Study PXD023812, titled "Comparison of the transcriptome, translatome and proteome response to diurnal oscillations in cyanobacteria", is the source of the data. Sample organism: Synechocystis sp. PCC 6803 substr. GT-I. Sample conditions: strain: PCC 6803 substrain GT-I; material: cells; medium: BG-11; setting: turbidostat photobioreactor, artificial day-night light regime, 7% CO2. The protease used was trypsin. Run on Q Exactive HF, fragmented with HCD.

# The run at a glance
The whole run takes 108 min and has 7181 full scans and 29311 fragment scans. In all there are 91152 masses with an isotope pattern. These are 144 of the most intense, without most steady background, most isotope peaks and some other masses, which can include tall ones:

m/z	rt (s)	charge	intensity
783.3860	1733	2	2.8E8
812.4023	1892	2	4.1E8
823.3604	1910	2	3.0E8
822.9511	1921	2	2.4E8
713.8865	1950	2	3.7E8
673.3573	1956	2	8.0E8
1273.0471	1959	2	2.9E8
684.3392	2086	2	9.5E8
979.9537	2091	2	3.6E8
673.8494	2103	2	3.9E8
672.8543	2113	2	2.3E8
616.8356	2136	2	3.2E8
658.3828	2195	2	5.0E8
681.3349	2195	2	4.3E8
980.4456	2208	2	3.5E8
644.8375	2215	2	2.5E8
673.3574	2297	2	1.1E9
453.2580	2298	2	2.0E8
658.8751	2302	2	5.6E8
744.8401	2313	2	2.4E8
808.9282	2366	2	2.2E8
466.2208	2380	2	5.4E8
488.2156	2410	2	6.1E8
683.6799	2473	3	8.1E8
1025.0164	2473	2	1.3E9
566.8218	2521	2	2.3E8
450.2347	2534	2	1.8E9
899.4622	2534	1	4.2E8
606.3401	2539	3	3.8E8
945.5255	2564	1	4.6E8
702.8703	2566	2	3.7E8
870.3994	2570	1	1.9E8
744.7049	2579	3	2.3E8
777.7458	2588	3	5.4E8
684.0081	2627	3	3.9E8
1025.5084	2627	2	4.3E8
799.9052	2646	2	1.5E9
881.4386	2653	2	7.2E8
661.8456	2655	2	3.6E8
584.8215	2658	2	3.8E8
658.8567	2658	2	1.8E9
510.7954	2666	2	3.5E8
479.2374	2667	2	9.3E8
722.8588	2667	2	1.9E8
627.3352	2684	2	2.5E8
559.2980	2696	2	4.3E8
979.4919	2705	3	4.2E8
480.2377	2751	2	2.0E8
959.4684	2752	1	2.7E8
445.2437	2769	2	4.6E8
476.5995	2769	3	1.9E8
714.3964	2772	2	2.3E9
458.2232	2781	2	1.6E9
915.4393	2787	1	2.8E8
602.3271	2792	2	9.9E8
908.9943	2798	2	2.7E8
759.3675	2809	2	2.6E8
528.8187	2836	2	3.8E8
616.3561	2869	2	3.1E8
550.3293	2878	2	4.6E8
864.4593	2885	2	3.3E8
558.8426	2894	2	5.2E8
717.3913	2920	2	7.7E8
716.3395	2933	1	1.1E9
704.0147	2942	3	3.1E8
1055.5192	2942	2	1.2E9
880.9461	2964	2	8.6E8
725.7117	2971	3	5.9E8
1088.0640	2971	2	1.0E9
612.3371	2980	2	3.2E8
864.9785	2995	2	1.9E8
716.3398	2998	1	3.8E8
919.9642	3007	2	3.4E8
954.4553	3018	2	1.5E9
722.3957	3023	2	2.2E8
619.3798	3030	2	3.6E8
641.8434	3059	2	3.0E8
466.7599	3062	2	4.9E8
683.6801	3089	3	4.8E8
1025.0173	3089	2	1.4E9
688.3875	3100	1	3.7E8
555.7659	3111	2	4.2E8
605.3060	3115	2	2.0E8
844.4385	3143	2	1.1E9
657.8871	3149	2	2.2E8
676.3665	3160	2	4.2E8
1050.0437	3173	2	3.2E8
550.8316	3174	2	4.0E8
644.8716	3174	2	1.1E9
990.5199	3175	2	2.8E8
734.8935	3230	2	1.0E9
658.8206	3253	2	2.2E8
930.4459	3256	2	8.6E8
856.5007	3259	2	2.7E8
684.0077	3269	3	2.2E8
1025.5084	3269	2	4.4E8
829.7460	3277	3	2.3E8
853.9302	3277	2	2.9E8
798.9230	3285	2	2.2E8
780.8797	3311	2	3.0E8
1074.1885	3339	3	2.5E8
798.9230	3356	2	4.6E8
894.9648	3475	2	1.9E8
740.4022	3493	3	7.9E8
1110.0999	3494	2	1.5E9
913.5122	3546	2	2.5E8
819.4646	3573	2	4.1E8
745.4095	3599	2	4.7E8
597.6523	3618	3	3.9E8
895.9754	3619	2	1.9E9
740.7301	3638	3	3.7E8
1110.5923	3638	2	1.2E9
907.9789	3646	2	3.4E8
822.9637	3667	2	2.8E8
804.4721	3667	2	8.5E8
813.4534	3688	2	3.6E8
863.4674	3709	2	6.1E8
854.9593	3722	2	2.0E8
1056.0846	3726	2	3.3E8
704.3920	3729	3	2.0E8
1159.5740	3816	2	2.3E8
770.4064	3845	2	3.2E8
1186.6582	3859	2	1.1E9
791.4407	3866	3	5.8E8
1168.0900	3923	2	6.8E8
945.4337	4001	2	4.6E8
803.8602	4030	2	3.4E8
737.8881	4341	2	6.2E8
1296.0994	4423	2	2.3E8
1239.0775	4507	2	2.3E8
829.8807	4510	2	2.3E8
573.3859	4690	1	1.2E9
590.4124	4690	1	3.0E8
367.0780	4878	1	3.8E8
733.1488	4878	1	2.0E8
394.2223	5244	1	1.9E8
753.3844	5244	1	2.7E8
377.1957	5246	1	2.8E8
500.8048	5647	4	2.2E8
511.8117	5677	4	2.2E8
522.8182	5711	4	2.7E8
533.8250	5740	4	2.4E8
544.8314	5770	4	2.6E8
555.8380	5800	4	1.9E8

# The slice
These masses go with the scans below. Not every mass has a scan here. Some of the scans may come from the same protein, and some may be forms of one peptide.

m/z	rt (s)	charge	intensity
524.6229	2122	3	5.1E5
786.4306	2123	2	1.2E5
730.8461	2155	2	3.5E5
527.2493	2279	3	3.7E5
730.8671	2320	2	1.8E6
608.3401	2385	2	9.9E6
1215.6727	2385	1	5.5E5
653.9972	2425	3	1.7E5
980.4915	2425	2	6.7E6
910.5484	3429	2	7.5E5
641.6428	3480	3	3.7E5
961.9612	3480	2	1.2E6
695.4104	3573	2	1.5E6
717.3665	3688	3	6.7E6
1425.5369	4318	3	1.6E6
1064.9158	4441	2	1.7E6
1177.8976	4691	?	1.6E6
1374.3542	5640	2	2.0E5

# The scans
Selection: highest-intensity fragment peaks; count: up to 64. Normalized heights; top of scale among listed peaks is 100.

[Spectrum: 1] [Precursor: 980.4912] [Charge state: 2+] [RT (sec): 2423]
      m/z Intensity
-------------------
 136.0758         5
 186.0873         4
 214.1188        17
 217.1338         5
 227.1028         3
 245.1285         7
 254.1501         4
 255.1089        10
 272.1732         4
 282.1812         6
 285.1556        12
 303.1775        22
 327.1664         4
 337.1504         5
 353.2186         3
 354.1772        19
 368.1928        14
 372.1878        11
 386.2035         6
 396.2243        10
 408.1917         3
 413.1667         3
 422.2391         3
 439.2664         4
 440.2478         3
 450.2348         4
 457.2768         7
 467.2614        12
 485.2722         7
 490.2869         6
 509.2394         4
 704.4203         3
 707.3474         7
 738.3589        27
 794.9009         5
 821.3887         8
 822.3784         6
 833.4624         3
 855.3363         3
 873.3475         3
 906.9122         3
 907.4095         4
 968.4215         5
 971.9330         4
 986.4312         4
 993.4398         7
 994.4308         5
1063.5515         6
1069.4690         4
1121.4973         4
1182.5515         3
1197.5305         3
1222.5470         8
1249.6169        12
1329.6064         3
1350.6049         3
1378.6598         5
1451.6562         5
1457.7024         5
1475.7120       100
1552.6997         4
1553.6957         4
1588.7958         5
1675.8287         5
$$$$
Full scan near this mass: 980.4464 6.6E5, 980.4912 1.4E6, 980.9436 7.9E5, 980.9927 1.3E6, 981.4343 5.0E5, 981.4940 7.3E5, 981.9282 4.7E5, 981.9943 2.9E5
Proposed peptide: VNASLPEGETEETITLEK (firm, 99%)
Protein: DNA topoisomerase 1 (topA, P73810)
Peak annotations: y4+ at 490.2869, y6+ +TI at 704.4203, y7+ +E at 833.4624, y9+ +TE at 1063.5515, y11+ +GE at 1249.6169, y12+ +E at 1378.6598, y13+ +P at 1475.7120, y13++ at 738.3589, y14+ +L at 1588.7958, y14++ at 794.9009, y15+ +S at 1675.8287, b2+ +VN at 214.1188, b3+ +A at 285.1556, b4+ +S at 372.1878, b5+ +L at 485.2722, y13-H2O+ at 1457.7024, b4-H2O+ at 354.1772, b5-H2O+ at 467.2614, a5+ at 457.2768, internal NA at 186.0873, internal PE at 227.1028, internal NASL at 386.2035, internal PEGE at 413.1667

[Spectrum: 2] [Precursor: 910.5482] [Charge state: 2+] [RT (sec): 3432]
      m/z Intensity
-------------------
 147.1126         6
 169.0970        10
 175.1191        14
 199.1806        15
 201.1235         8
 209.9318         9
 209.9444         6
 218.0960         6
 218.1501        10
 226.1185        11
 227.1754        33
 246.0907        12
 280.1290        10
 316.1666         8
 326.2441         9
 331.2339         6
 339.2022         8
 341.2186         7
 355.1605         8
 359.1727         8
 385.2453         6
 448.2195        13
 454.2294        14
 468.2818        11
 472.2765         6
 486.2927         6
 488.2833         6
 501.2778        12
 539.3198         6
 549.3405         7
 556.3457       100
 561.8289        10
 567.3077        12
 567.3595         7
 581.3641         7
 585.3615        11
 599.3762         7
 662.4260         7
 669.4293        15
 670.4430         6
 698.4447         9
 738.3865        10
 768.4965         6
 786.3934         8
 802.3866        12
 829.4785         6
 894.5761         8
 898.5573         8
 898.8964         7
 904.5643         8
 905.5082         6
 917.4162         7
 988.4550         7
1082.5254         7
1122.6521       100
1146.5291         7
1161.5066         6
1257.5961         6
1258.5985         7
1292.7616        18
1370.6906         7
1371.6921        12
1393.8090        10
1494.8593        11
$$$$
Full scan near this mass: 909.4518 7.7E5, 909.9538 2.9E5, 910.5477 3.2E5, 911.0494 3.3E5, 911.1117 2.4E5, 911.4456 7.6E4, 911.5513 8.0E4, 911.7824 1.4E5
Proposed peptide: LLVTTGLPEQVIPQIAK (firm, 99%)
Protein: Cryptochrome DASH (cry, P77967)
Peak annotations: y1+ +K at 147.1126, y2+ +A at 218.1501, y3+ +I at 331.2339, y5+ +PQ at 556.3457, y6+ +I at 669.4293, y7+ +V at 768.4965, y10+ +PEQ at 1122.6521, y10++ at 561.8289, y12+ +GL at 1292.7616, y13+ +T at 1393.8090, y14+ +T at 1494.8593, b2+ +LL at 227.1754, b3+ +V at 326.2441, b6+ +TTG at 585.3615, b7+ +L at 698.4447, y2-NH3+ at 201.1235, y5-NH3+ at 539.3198, a2+ at 199.1806, internal PQ at 226.1185, internal IPQ at 339.2022, internal QVI at 341.2186, internal PEQ at 355.1605, internal PEQV at 454.2294

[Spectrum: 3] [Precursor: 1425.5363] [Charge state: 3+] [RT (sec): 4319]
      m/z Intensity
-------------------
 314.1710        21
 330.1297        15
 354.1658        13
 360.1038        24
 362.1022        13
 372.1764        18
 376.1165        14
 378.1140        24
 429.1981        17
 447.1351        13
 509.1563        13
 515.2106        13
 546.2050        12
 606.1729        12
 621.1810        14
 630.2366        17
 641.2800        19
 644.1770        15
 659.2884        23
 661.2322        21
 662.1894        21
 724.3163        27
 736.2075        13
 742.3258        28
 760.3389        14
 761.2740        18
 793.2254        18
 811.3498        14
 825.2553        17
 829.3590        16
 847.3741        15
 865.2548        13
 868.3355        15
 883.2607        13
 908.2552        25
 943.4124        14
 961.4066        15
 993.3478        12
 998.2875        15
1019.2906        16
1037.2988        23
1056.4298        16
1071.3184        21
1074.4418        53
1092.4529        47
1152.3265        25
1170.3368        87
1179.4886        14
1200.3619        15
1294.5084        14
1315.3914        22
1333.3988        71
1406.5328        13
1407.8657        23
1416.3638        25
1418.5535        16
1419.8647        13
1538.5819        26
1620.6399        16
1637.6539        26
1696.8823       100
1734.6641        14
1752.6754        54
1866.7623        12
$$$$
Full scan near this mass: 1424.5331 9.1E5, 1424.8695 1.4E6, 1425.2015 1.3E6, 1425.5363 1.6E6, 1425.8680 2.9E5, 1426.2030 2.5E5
Proposed peptide: EIEEGTTSNMSDEDVDIAELMDGDDNLYGDDGSDDMDED picked at isotope +3 (good, 90%)
Protein: Ssl0242 protein (ssl0242, P74470)
Peak annotations: y3+ +DED at 378.1140, y4+ +M at 509.1563, y8+ at 883.2607, y9+ +D at 998.2875, y11+ +GD at 1170.3368, y12+ +Y at 1333.3988, b3+ +EIE at 372.1764, b6+ +EGT at 659.2884, b7+ +T at 760.3389, b8+ +S at 847.3741, b9+ +N at 961.4066, b10+ +M at 1092.4529, b11+ +S at 1179.4886, b12+ +D at 1294.5084, b14+ +ED at 1538.5819, b15+ +V at 1637.6539, b16+ +D at 1752.6754, y3-H2O+ at 360.1038, y5-H2O+ at 606.1729, y8-H2O+ at 865.2548, y11-H2O+ at 1152.3265, y12-H2O+ at 1315.3914, b3-H2O+ at 354.1658, b6-H2O+ at 641.2800, b7-H2O+ at 742.3258, b8-H2O+ at 829.3590, b10-H2O+ at 1074.4418, b13-NH3+ at 1406.5328, b16-H2O+ at 1734.6641, internal IAE at 314.1710, internal DVD at 330.1297, internal DDM at 362.1022, internal MDE at 376.1165, internal IEEG at 429.1981, internal SDED at 447.1351

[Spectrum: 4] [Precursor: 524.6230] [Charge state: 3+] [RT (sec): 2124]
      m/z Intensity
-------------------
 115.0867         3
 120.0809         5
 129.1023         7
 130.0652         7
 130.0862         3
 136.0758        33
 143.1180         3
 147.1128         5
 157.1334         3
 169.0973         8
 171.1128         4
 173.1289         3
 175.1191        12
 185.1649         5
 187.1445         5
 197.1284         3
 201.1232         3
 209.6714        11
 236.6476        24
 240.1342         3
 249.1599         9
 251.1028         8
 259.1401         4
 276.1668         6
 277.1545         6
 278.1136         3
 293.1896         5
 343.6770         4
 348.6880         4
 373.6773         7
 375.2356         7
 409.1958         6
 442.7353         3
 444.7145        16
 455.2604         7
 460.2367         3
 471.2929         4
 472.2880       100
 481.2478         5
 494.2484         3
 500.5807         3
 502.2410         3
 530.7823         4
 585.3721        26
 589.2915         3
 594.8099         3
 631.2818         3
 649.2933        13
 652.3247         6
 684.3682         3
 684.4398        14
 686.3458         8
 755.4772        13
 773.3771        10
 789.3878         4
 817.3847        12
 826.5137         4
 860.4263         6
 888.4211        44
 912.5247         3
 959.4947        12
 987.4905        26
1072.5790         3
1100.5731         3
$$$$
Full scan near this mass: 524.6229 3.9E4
Proposed peptide: EARYEPAAVLPVTR (firm, 99%)
Protein: Ssl0242 protein (ssl0242, P74470)
Peak annotations: y1+ +R at 175.1191, y2+ +T at 276.1668, y3+ +V at 375.2356, y4+ +P at 472.2880, y4++ at 236.6476, y5+ +L at 585.3721, y5++ at 293.1896, y6+ +V at 684.4398, y7+ +A at 755.4772, y8+ +A at 826.5137, b5+ at 649.2933, b6++ +P at 373.6773, b7+ +A at 817.3847, b7++ at 409.1958, b8+ +A at 888.4211, b8++ at 444.7145, b9+ +V at 987.4905, b9++ at 494.2484, b10+ +L at 1100.5731, y2-NH3+ at 259.1401, y4-NH3+ at 455.2604, b4-H2O+ at 502.2410, b5-H2O+ at 631.2818, a7+ at 789.3878, a8+ at 860.4263, a9+ at 959.4947, a10+ at 1072.5790, internal AV-CO at 143.1180, internal PA at 169.0973, internal AV at 171.1128, internal VT-CO at 173.1289, internal PV at 197.1284, internal VT at 201.1232, internal PAA at 240.1342, Imm-Y at 136.0758

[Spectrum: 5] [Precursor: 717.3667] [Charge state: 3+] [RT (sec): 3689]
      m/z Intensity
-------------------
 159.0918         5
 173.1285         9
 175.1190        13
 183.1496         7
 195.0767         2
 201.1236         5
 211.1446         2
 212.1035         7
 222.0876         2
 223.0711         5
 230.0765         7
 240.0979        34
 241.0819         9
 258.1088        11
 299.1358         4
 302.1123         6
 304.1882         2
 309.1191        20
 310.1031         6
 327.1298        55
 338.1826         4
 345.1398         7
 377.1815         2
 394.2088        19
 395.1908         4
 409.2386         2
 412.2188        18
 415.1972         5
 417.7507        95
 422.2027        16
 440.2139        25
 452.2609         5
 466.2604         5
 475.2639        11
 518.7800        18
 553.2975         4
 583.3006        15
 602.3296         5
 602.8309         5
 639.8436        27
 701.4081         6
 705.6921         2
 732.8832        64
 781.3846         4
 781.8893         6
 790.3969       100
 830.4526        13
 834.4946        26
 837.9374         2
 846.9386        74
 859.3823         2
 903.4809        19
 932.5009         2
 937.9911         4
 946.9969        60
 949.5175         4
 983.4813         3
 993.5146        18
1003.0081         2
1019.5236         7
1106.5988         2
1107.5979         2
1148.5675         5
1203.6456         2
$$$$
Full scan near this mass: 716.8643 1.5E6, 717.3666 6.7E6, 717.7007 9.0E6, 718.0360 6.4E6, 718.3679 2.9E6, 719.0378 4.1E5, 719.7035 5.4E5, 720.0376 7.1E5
Proposed peptide: EQSLIDWLESN[Deamidated]NRLIYR (firm, 99%)
Protein: Ssl0242 protein (ssl0242, P74470)
Peak annotations: y1+ +R at 175.1190, y2+ +Y at 338.1826, y6+ at 834.4946, y6++ at 417.7507, y7+ +N[Deamidated] at 949.5175, y7++ at 475.2639, y8++ +S at 518.7800, y9++ +E at 583.3006, y10++ +L at 639.8436, y11++ +W at 732.8832, y12++ +D at 790.3969, y13++ +I at 846.9386, y14++ +L at 903.4809, y15++ +S at 946.9969, b2+ +EQ at 258.1088, b3+ +S at 345.1398, y6-NH3++ at 409.2386, y7-NH3+ at 932.5009, y8-NH3+ at 1019.5236, y9-NH3+ at 1148.5675, y12-H2O++ at 781.3846, y12-NH3++ at 781.8893, y13-H2O++ at 837.9374, y15-H2O++ at 937.9911, b2-H2O+ at 240.0979, b2-NH3+ at 241.0819, b3-H2O+ at 327.1298, b4-H2O+ at 440.2139, b5-H2O+ at 553.2975, internal SL-CO at 173.1285, internal SL at 201.1236, internal N[Deamidated]N at 230.0765, internal DW at 302.1123, internal IDW at 415.1972, Imm-W at 159.0918

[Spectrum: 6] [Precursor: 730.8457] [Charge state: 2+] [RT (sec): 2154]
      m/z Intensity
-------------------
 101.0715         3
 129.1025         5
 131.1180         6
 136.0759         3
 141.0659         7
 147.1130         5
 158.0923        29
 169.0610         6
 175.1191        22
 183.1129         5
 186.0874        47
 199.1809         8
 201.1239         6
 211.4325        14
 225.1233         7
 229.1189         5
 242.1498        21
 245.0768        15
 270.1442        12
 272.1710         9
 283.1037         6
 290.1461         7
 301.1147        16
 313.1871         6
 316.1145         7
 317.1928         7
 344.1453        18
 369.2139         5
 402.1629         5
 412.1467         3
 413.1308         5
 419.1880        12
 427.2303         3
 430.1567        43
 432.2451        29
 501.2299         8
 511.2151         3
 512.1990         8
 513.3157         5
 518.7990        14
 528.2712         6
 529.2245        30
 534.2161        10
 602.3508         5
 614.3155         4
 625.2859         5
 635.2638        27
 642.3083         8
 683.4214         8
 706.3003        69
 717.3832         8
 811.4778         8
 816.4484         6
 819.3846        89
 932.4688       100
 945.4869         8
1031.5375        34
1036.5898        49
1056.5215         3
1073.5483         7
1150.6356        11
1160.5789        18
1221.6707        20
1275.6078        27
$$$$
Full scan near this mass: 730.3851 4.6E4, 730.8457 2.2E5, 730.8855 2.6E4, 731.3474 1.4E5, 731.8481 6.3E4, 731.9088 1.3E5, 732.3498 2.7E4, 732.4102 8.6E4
Proposed peptide: NADEVILATDEDR (firm, 99%)
Protein: DNA topoisomerase 1 (topA, P73810)
Peak annotations: y1+ +R at 175.1191, y2+ +D at 290.1461, y3+ +E at 419.1880, y4+ +D at 534.2161, y5+ +T at 635.2638, y6+ +A at 706.3003, y7+ +L at 819.3846, y8+ +I at 932.4688, y9+ +V at 1031.5375, y10+ +E at 1160.5789, y11+ +D at 1275.6078, b2+ +NA at 186.0874, b3+ +D at 301.1147, b4+ +E at 430.1567, b5+ +V at 529.2245, b6+ +I at 642.3083, y3-NH3+ at 402.1629, b2-NH3+ at 169.0610, b3-H2O+ at 283.1037, b4-H2O+ at 412.1467, b4-NH3+ at 413.1308, b5-H2O+ at 511.2151, b5-NH3+ at 512.1990, b6-NH3+ at 625.2859, a2+ at 158.0923, a5+ at 501.2299, a6+ at 614.3155, internal EV-CO at 201.1239, internal EV at 229.1189, internal DE at 245.0768, internal ADE at 316.1145, internal DEV at 344.1453

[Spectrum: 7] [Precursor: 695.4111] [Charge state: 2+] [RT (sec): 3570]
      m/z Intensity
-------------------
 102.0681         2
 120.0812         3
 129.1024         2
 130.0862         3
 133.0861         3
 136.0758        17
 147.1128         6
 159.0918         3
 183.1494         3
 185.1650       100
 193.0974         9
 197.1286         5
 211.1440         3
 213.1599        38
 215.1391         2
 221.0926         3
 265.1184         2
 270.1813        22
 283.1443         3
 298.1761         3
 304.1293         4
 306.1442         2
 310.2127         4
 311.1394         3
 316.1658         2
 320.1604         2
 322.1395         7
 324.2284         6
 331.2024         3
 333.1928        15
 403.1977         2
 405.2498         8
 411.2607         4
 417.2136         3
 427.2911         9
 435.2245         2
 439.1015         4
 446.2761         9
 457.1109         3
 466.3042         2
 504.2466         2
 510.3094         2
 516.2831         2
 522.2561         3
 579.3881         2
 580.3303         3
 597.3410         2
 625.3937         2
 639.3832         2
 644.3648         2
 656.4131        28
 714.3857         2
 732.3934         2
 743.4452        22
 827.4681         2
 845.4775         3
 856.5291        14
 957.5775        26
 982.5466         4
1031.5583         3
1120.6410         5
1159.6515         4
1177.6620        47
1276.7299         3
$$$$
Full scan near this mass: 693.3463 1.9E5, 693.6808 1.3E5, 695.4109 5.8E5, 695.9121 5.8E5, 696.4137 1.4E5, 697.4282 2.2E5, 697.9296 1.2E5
Proposed peptide: LVGYTLSPLLWK (firm, 99%)
Protein: DNA topoisomerase 1 (topA, P73810)
Peak annotations: y1+ +K at 147.1128, y2+ +W at 333.1928, y3+ +L at 446.2761, y5+ +PL at 656.4131, y6+ +S at 743.4452, y7+ +L at 856.5291, y8+ +T at 957.5775, y9+ +Y at 1120.6410, y10+ +G at 1177.6620, y11+ +V at 1276.7299, b2+ +LV at 213.1599, b3+ +G at 270.1813, y1-H2O+ at 129.1024, y1-NH3+ at 130.0862, y2-NH3+ at 316.1658, y5-NH3+ at 639.3832, y10-H2O+ at 1159.6515, y10-H2O++ at 580.3303, b5-H2O+ at 516.2831, a2+ at 185.1650, internal PL-CO at 183.1494, internal GY-CO at 193.0974, internal TL-H2O at 197.1286, internal PL at 211.1440, internal TL at 215.1391, internal GY at 221.0926, internal YT at 265.1184, internal LSP at 298.1761, internal GYT-H2O at 304.1293, internal VGY at 320.1604, internal GYT at 322.1395, internal PLL at 324.2284, internal LSPL at 411.2607, internal GYTL at 435.2245, internal PLLW at 510.3094, Imm-Y at 136.0758, Imm-W at 159.0918

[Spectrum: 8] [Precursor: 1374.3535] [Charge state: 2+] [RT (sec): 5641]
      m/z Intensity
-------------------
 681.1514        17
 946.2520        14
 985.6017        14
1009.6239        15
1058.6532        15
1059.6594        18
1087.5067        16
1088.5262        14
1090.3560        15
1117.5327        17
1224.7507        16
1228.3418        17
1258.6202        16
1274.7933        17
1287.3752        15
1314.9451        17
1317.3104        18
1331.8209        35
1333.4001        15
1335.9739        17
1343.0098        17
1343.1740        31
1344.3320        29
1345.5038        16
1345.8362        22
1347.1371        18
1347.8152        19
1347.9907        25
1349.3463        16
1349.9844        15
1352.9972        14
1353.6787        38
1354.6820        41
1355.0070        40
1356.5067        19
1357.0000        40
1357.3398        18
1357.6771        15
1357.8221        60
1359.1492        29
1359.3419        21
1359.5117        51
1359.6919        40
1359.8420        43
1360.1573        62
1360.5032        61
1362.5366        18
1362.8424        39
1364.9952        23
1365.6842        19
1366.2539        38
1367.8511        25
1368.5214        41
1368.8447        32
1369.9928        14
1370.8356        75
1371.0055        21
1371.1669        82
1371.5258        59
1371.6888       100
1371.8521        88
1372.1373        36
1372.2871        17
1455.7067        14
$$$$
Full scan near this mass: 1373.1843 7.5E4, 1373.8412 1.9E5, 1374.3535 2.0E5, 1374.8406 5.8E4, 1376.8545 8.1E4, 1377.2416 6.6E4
Proposed peptide: unknown

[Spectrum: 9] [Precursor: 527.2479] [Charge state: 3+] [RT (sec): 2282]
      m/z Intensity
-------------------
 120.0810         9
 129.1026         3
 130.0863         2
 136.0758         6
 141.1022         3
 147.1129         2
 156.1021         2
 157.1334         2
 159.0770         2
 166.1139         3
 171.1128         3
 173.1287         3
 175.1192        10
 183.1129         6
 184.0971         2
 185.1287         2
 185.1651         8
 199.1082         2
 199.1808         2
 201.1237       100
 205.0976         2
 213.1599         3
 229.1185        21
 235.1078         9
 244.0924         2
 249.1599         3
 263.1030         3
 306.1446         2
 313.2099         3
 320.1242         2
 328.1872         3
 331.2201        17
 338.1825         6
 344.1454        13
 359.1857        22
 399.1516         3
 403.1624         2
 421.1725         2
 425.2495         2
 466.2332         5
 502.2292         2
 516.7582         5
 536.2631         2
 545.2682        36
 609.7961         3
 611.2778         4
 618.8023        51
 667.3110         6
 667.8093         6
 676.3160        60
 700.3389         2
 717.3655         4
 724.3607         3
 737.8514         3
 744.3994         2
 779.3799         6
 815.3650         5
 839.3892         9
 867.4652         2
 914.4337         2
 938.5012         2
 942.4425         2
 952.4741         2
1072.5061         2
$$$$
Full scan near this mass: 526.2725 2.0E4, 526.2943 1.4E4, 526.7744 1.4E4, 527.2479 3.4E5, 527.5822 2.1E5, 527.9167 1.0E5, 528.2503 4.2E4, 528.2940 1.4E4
Proposed peptide: DLDFGTVDAEADRR (firm, 99%)
Protein: Sll1273 protein (sll1273, P73541)
Peak annotations: y1+ +R at 175.1192, y2+ +R at 331.2201, y2++ at 166.1139, y6+ at 717.3655, y6++ at 359.1857, y8++ +VD at 466.2332, y9++ +T at 516.7582, y10++ +G at 545.2682, y11++ +F at 618.8023, y12++ +D at 676.3160, b2+ +DL at 229.1185, b3+ +D at 344.1454, y2-H2O+ at 313.2099, y6-NH3+ at 700.3389, y7-NH3+ at 815.3650, y8-NH3+ at 914.4337, y10-NH3+ at 1072.5061, y10-H2O++ at 536.2631, y11-H2O++ at 609.7961, y12-H2O++ at 667.3110, y12-NH3++ at 667.8093, a2+ at 201.1237, internal GT at 159.0770, internal FG at 205.0976, internal DF-CO at 235.1078, internal DF at 263.1030, internal FGT at 306.1446, internal DFG at 320.1242, internal DFGT at 421.1725, Imm-F at 120.0810
Likely co-fragmented peptide: VLDLSADYR/2 at m/z 526.27, with b2+ at 213.1599, b3+ at 328.1872, y2+ at 338.1825, y5+ at 611.2778, y6+ at 724.3607, y7+ at 839.3892, y8+ at 952.4741

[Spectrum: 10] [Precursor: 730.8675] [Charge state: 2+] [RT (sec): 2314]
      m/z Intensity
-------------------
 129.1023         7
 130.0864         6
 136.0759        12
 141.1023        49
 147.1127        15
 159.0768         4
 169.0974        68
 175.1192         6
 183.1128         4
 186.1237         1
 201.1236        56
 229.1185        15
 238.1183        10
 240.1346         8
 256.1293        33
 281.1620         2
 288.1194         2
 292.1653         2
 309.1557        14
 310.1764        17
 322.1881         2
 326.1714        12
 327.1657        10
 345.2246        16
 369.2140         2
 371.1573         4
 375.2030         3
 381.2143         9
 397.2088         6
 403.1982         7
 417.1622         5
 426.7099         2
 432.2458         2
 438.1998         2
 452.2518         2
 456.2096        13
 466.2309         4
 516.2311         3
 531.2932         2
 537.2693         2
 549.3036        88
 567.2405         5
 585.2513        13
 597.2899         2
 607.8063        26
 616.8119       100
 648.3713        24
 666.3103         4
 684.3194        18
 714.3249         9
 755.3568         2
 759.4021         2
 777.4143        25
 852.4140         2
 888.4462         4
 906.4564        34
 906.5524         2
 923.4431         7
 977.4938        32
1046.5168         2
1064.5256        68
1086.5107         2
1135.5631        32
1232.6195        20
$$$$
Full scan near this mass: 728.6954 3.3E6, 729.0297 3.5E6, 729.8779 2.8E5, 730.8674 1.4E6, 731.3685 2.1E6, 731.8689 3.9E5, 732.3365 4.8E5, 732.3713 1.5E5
Proposed peptide: DLPASAEEVPAAYK (firm, 99%)
Protein: DNA topoisomerase 1 (topA, P73810)
Peak annotations: y1+ +K at 147.1127, y2+ +Y at 310.1764, y3+ +A at 381.2143, y4+ +A at 452.2518, y5+ +P at 549.3036, y6+ +V at 648.3713, y7+ +E at 777.4143, y8+ +E at 906.4564, y9+ +A at 977.4938, y10+ +S at 1064.5256, y11+ +A at 1135.5631, y12+ +P at 1232.6195, y12++ at 616.8119, b2+ +DL at 229.1185, b3+ +P at 326.1714, b4+ +A at 397.2088, b7+ +SAE at 684.3194, y1-H2O+ at 129.1023, y1-NH3+ at 130.0864, y2-H2O+ at 292.1653, y7-H2O+ at 759.4021, y8-H2O+ at 888.4462, y10-H2O+ at 1046.5168, y12-H2O++ at 607.8063, b5-H2O+ at 466.2309, b6-H2O+ at 537.2693, b7-H2O+ at 666.3103, a2+ at 201.1236, a4+ at 369.2140, internal PA-CO at 141.1023, internal AS at 159.0768, internal PA at 169.0974, internal PAS-H2O at 238.1183, internal PAA at 240.1346, internal PAS at 256.1293, internal SAE at 288.1194, internal PASA at 327.1657, internal PAAY at 403.1982, internal SAEE at 417.1622, internal PASAE at 456.2096, internal PASAEE at 585.2513, Imm-Y at 136.0759

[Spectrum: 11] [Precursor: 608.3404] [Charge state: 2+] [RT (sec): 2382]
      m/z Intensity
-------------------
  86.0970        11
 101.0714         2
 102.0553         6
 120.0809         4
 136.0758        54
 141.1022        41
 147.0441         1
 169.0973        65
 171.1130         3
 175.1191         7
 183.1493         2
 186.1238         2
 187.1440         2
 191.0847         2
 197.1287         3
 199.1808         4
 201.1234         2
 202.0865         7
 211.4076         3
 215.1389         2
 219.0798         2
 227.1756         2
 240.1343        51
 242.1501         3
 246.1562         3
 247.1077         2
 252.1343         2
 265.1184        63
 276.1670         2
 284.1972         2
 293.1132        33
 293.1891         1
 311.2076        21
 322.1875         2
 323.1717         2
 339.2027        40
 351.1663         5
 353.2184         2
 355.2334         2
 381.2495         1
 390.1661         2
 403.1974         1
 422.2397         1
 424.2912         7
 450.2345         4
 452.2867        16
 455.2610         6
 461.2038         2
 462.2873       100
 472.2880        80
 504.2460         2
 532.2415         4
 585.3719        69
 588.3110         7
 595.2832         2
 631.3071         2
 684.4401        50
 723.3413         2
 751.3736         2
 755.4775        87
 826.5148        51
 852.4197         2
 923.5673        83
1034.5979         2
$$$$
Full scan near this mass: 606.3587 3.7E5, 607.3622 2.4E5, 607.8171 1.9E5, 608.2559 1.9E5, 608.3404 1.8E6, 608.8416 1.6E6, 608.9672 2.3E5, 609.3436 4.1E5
Relative to scan 4, the neutral mass is about 356.18 Da lighter. Shared peaks include that scan's y1+, y2+, y4+, y5+, y5++, y6+, y7+ and y8+. Moved by the same mass: scan 4's b5+ to 293.1132 (b2+ here), b7+ to 461.2038 (b4+ here), b8+ to 532.2415 (b5+ here), b9+ to 631.3071 (b6+ here).
Proposed peptide: YEPAAVLPVTR (firm, 99%)
Protein: Ssl0242 protein (ssl0242, P74470)
Peak annotations: y1+ +R at 175.1191, y2+ +T at 276.1670, y4+ +PV at 472.2880, y5+ +L at 585.3719, y5++ at 293.1891, y6+ +V at 684.4401, y7+ +A at 755.4775, y8+ +A at 826.5148, y9+ +P at 923.5673, y9++ at 462.2873, b2+ +YE at 293.1132, b3+ +P at 390.1661, b4+ +A at 461.2038, b5+ +A at 532.2415, b6+ +V at 631.3071, y4-NH3+ at 455.2610, y10-H2O+ at 1034.5979, a2+ at 265.1184, a5+ at 504.2460, internal PA-CO at 141.1022, internal PA at 169.0973, internal AV at 171.1130, internal PV at 197.1287, internal VT at 201.1234, internal PAA at 240.1343, internal AAV at 242.1501, internal AVL at 284.1972, internal PAAV at 339.2027, internal AAVL at 355.2334, internal AVLP at 381.2495, internal PAAVL at 452.2867, Imm-L/I at 86.0970, Imm-E at 102.0553, Imm-Y at 136.0758

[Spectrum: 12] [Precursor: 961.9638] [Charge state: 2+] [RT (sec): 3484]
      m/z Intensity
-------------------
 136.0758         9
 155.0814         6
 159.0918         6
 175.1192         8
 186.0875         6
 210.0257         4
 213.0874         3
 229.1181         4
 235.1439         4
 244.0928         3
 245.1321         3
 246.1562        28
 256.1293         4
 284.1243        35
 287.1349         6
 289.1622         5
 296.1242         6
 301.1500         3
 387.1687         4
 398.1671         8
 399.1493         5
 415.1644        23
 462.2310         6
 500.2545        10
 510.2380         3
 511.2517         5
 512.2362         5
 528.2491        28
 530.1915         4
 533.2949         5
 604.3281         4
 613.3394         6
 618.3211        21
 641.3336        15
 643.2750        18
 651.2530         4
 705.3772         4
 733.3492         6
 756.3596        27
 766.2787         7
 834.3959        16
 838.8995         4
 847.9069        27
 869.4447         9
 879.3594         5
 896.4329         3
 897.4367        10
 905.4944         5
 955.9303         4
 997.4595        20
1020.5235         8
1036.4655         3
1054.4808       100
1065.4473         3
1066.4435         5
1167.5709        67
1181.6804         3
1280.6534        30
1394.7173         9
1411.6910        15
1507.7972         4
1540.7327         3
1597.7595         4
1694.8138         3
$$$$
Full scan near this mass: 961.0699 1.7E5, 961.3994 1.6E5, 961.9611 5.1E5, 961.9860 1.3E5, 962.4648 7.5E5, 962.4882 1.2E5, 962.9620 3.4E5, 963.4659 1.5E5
Proposed peptide: IDPGEMLIGYTDGVTDAR (firm, 99%)
Protein: Protein IcfG (icfG, P37979)
Peak annotations: y1+ +R at 175.1192, y2+ +A at 246.1562, y4+ +TD at 462.2310, y6+ +GV at 618.3211, y7+ +D at 733.3492, y8+ +T at 834.3959, y9+ +Y at 997.4595, y10+ +G at 1054.4808, y11+ +I at 1167.5709, y12+ +L at 1280.6534, y13+ +M at 1411.6910, y14+ +E at 1540.7327, y15+ +G at 1597.7595, y16+ +P at 1694.8138, y16++ at 847.9069, b2+ +ID at 229.1181, b5+ +PGE at 512.2362, b6+ +M at 643.2750, b7+ +L at 756.3596, b8+ +I at 869.4447, y10-H2O+ at 1036.4655, y16-H2O++ at 838.8995, internal PG at 155.0814, internal DP at 213.0874, internal ML at 245.1321, internal PGE at 284.1243, internal DPGE at 399.1493, internal PGEM at 415.1644, internal PGEML at 528.2491, internal PGEMLI at 641.3336, Imm-Y at 136.0758

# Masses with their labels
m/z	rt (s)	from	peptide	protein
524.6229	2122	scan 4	EARYEPAAVLPVTR	Ssl0242 protein (P74470)
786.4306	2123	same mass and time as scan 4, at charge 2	EARYEPAAVLPVTR	Ssl0242 protein (P74470)
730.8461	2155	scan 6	NADEVILATDEDR	topA
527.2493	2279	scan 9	DLDFGTVDAEADRR	Sll1273 protein (P73541)
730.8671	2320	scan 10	DLPASAEEVPAAYK	topA
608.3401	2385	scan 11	YEPAAVLPVTR	Ssl0242 protein (P74470)
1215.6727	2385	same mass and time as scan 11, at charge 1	YEPAAVLPVTR	Ssl0242 protein (P74470)
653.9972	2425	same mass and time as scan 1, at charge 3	VNASLPEGETEETITLEK	topA
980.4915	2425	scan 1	VNASLPEGETEETITLEK	topA
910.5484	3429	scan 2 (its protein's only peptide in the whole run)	LLVTTGLPEQVIPQIAK	cry (rests on one peptide)
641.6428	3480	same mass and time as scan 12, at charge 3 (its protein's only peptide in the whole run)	IDPGEMLIGYTDGVTDAR	icfG (rests on one peptide)
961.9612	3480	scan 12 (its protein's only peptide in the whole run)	IDPGEMLIGYTDGVTDAR	icfG (rests on one peptide)
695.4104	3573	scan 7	LVGYTLSPLLWK	topA
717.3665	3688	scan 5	EQSLIDWLESN[Deamidated]NRLIYR	Ssl0242 protein (P74470)
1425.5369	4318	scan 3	EIEEGTTSNMSDEDVDIAELMDGDDNLYGDDGSDDMDED picked at isotope +3	Ssl0242 protein (P74470)
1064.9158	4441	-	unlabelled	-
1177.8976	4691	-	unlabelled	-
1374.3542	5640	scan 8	unlabelled	-

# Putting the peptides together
- Scans 1, 6, 7 and 10: 4 peptides of DNA topoisomerase 1 (topA, P73810). These scans cover residues 35-48, 86-98, 157-168 and 817-834 of its 898 residues.
- Scans 3, 4, 5 and 11: 4 peptides of Ssl0242 protein (ssl0242, P74470). These scans cover residues 9-78 of its 78 residues.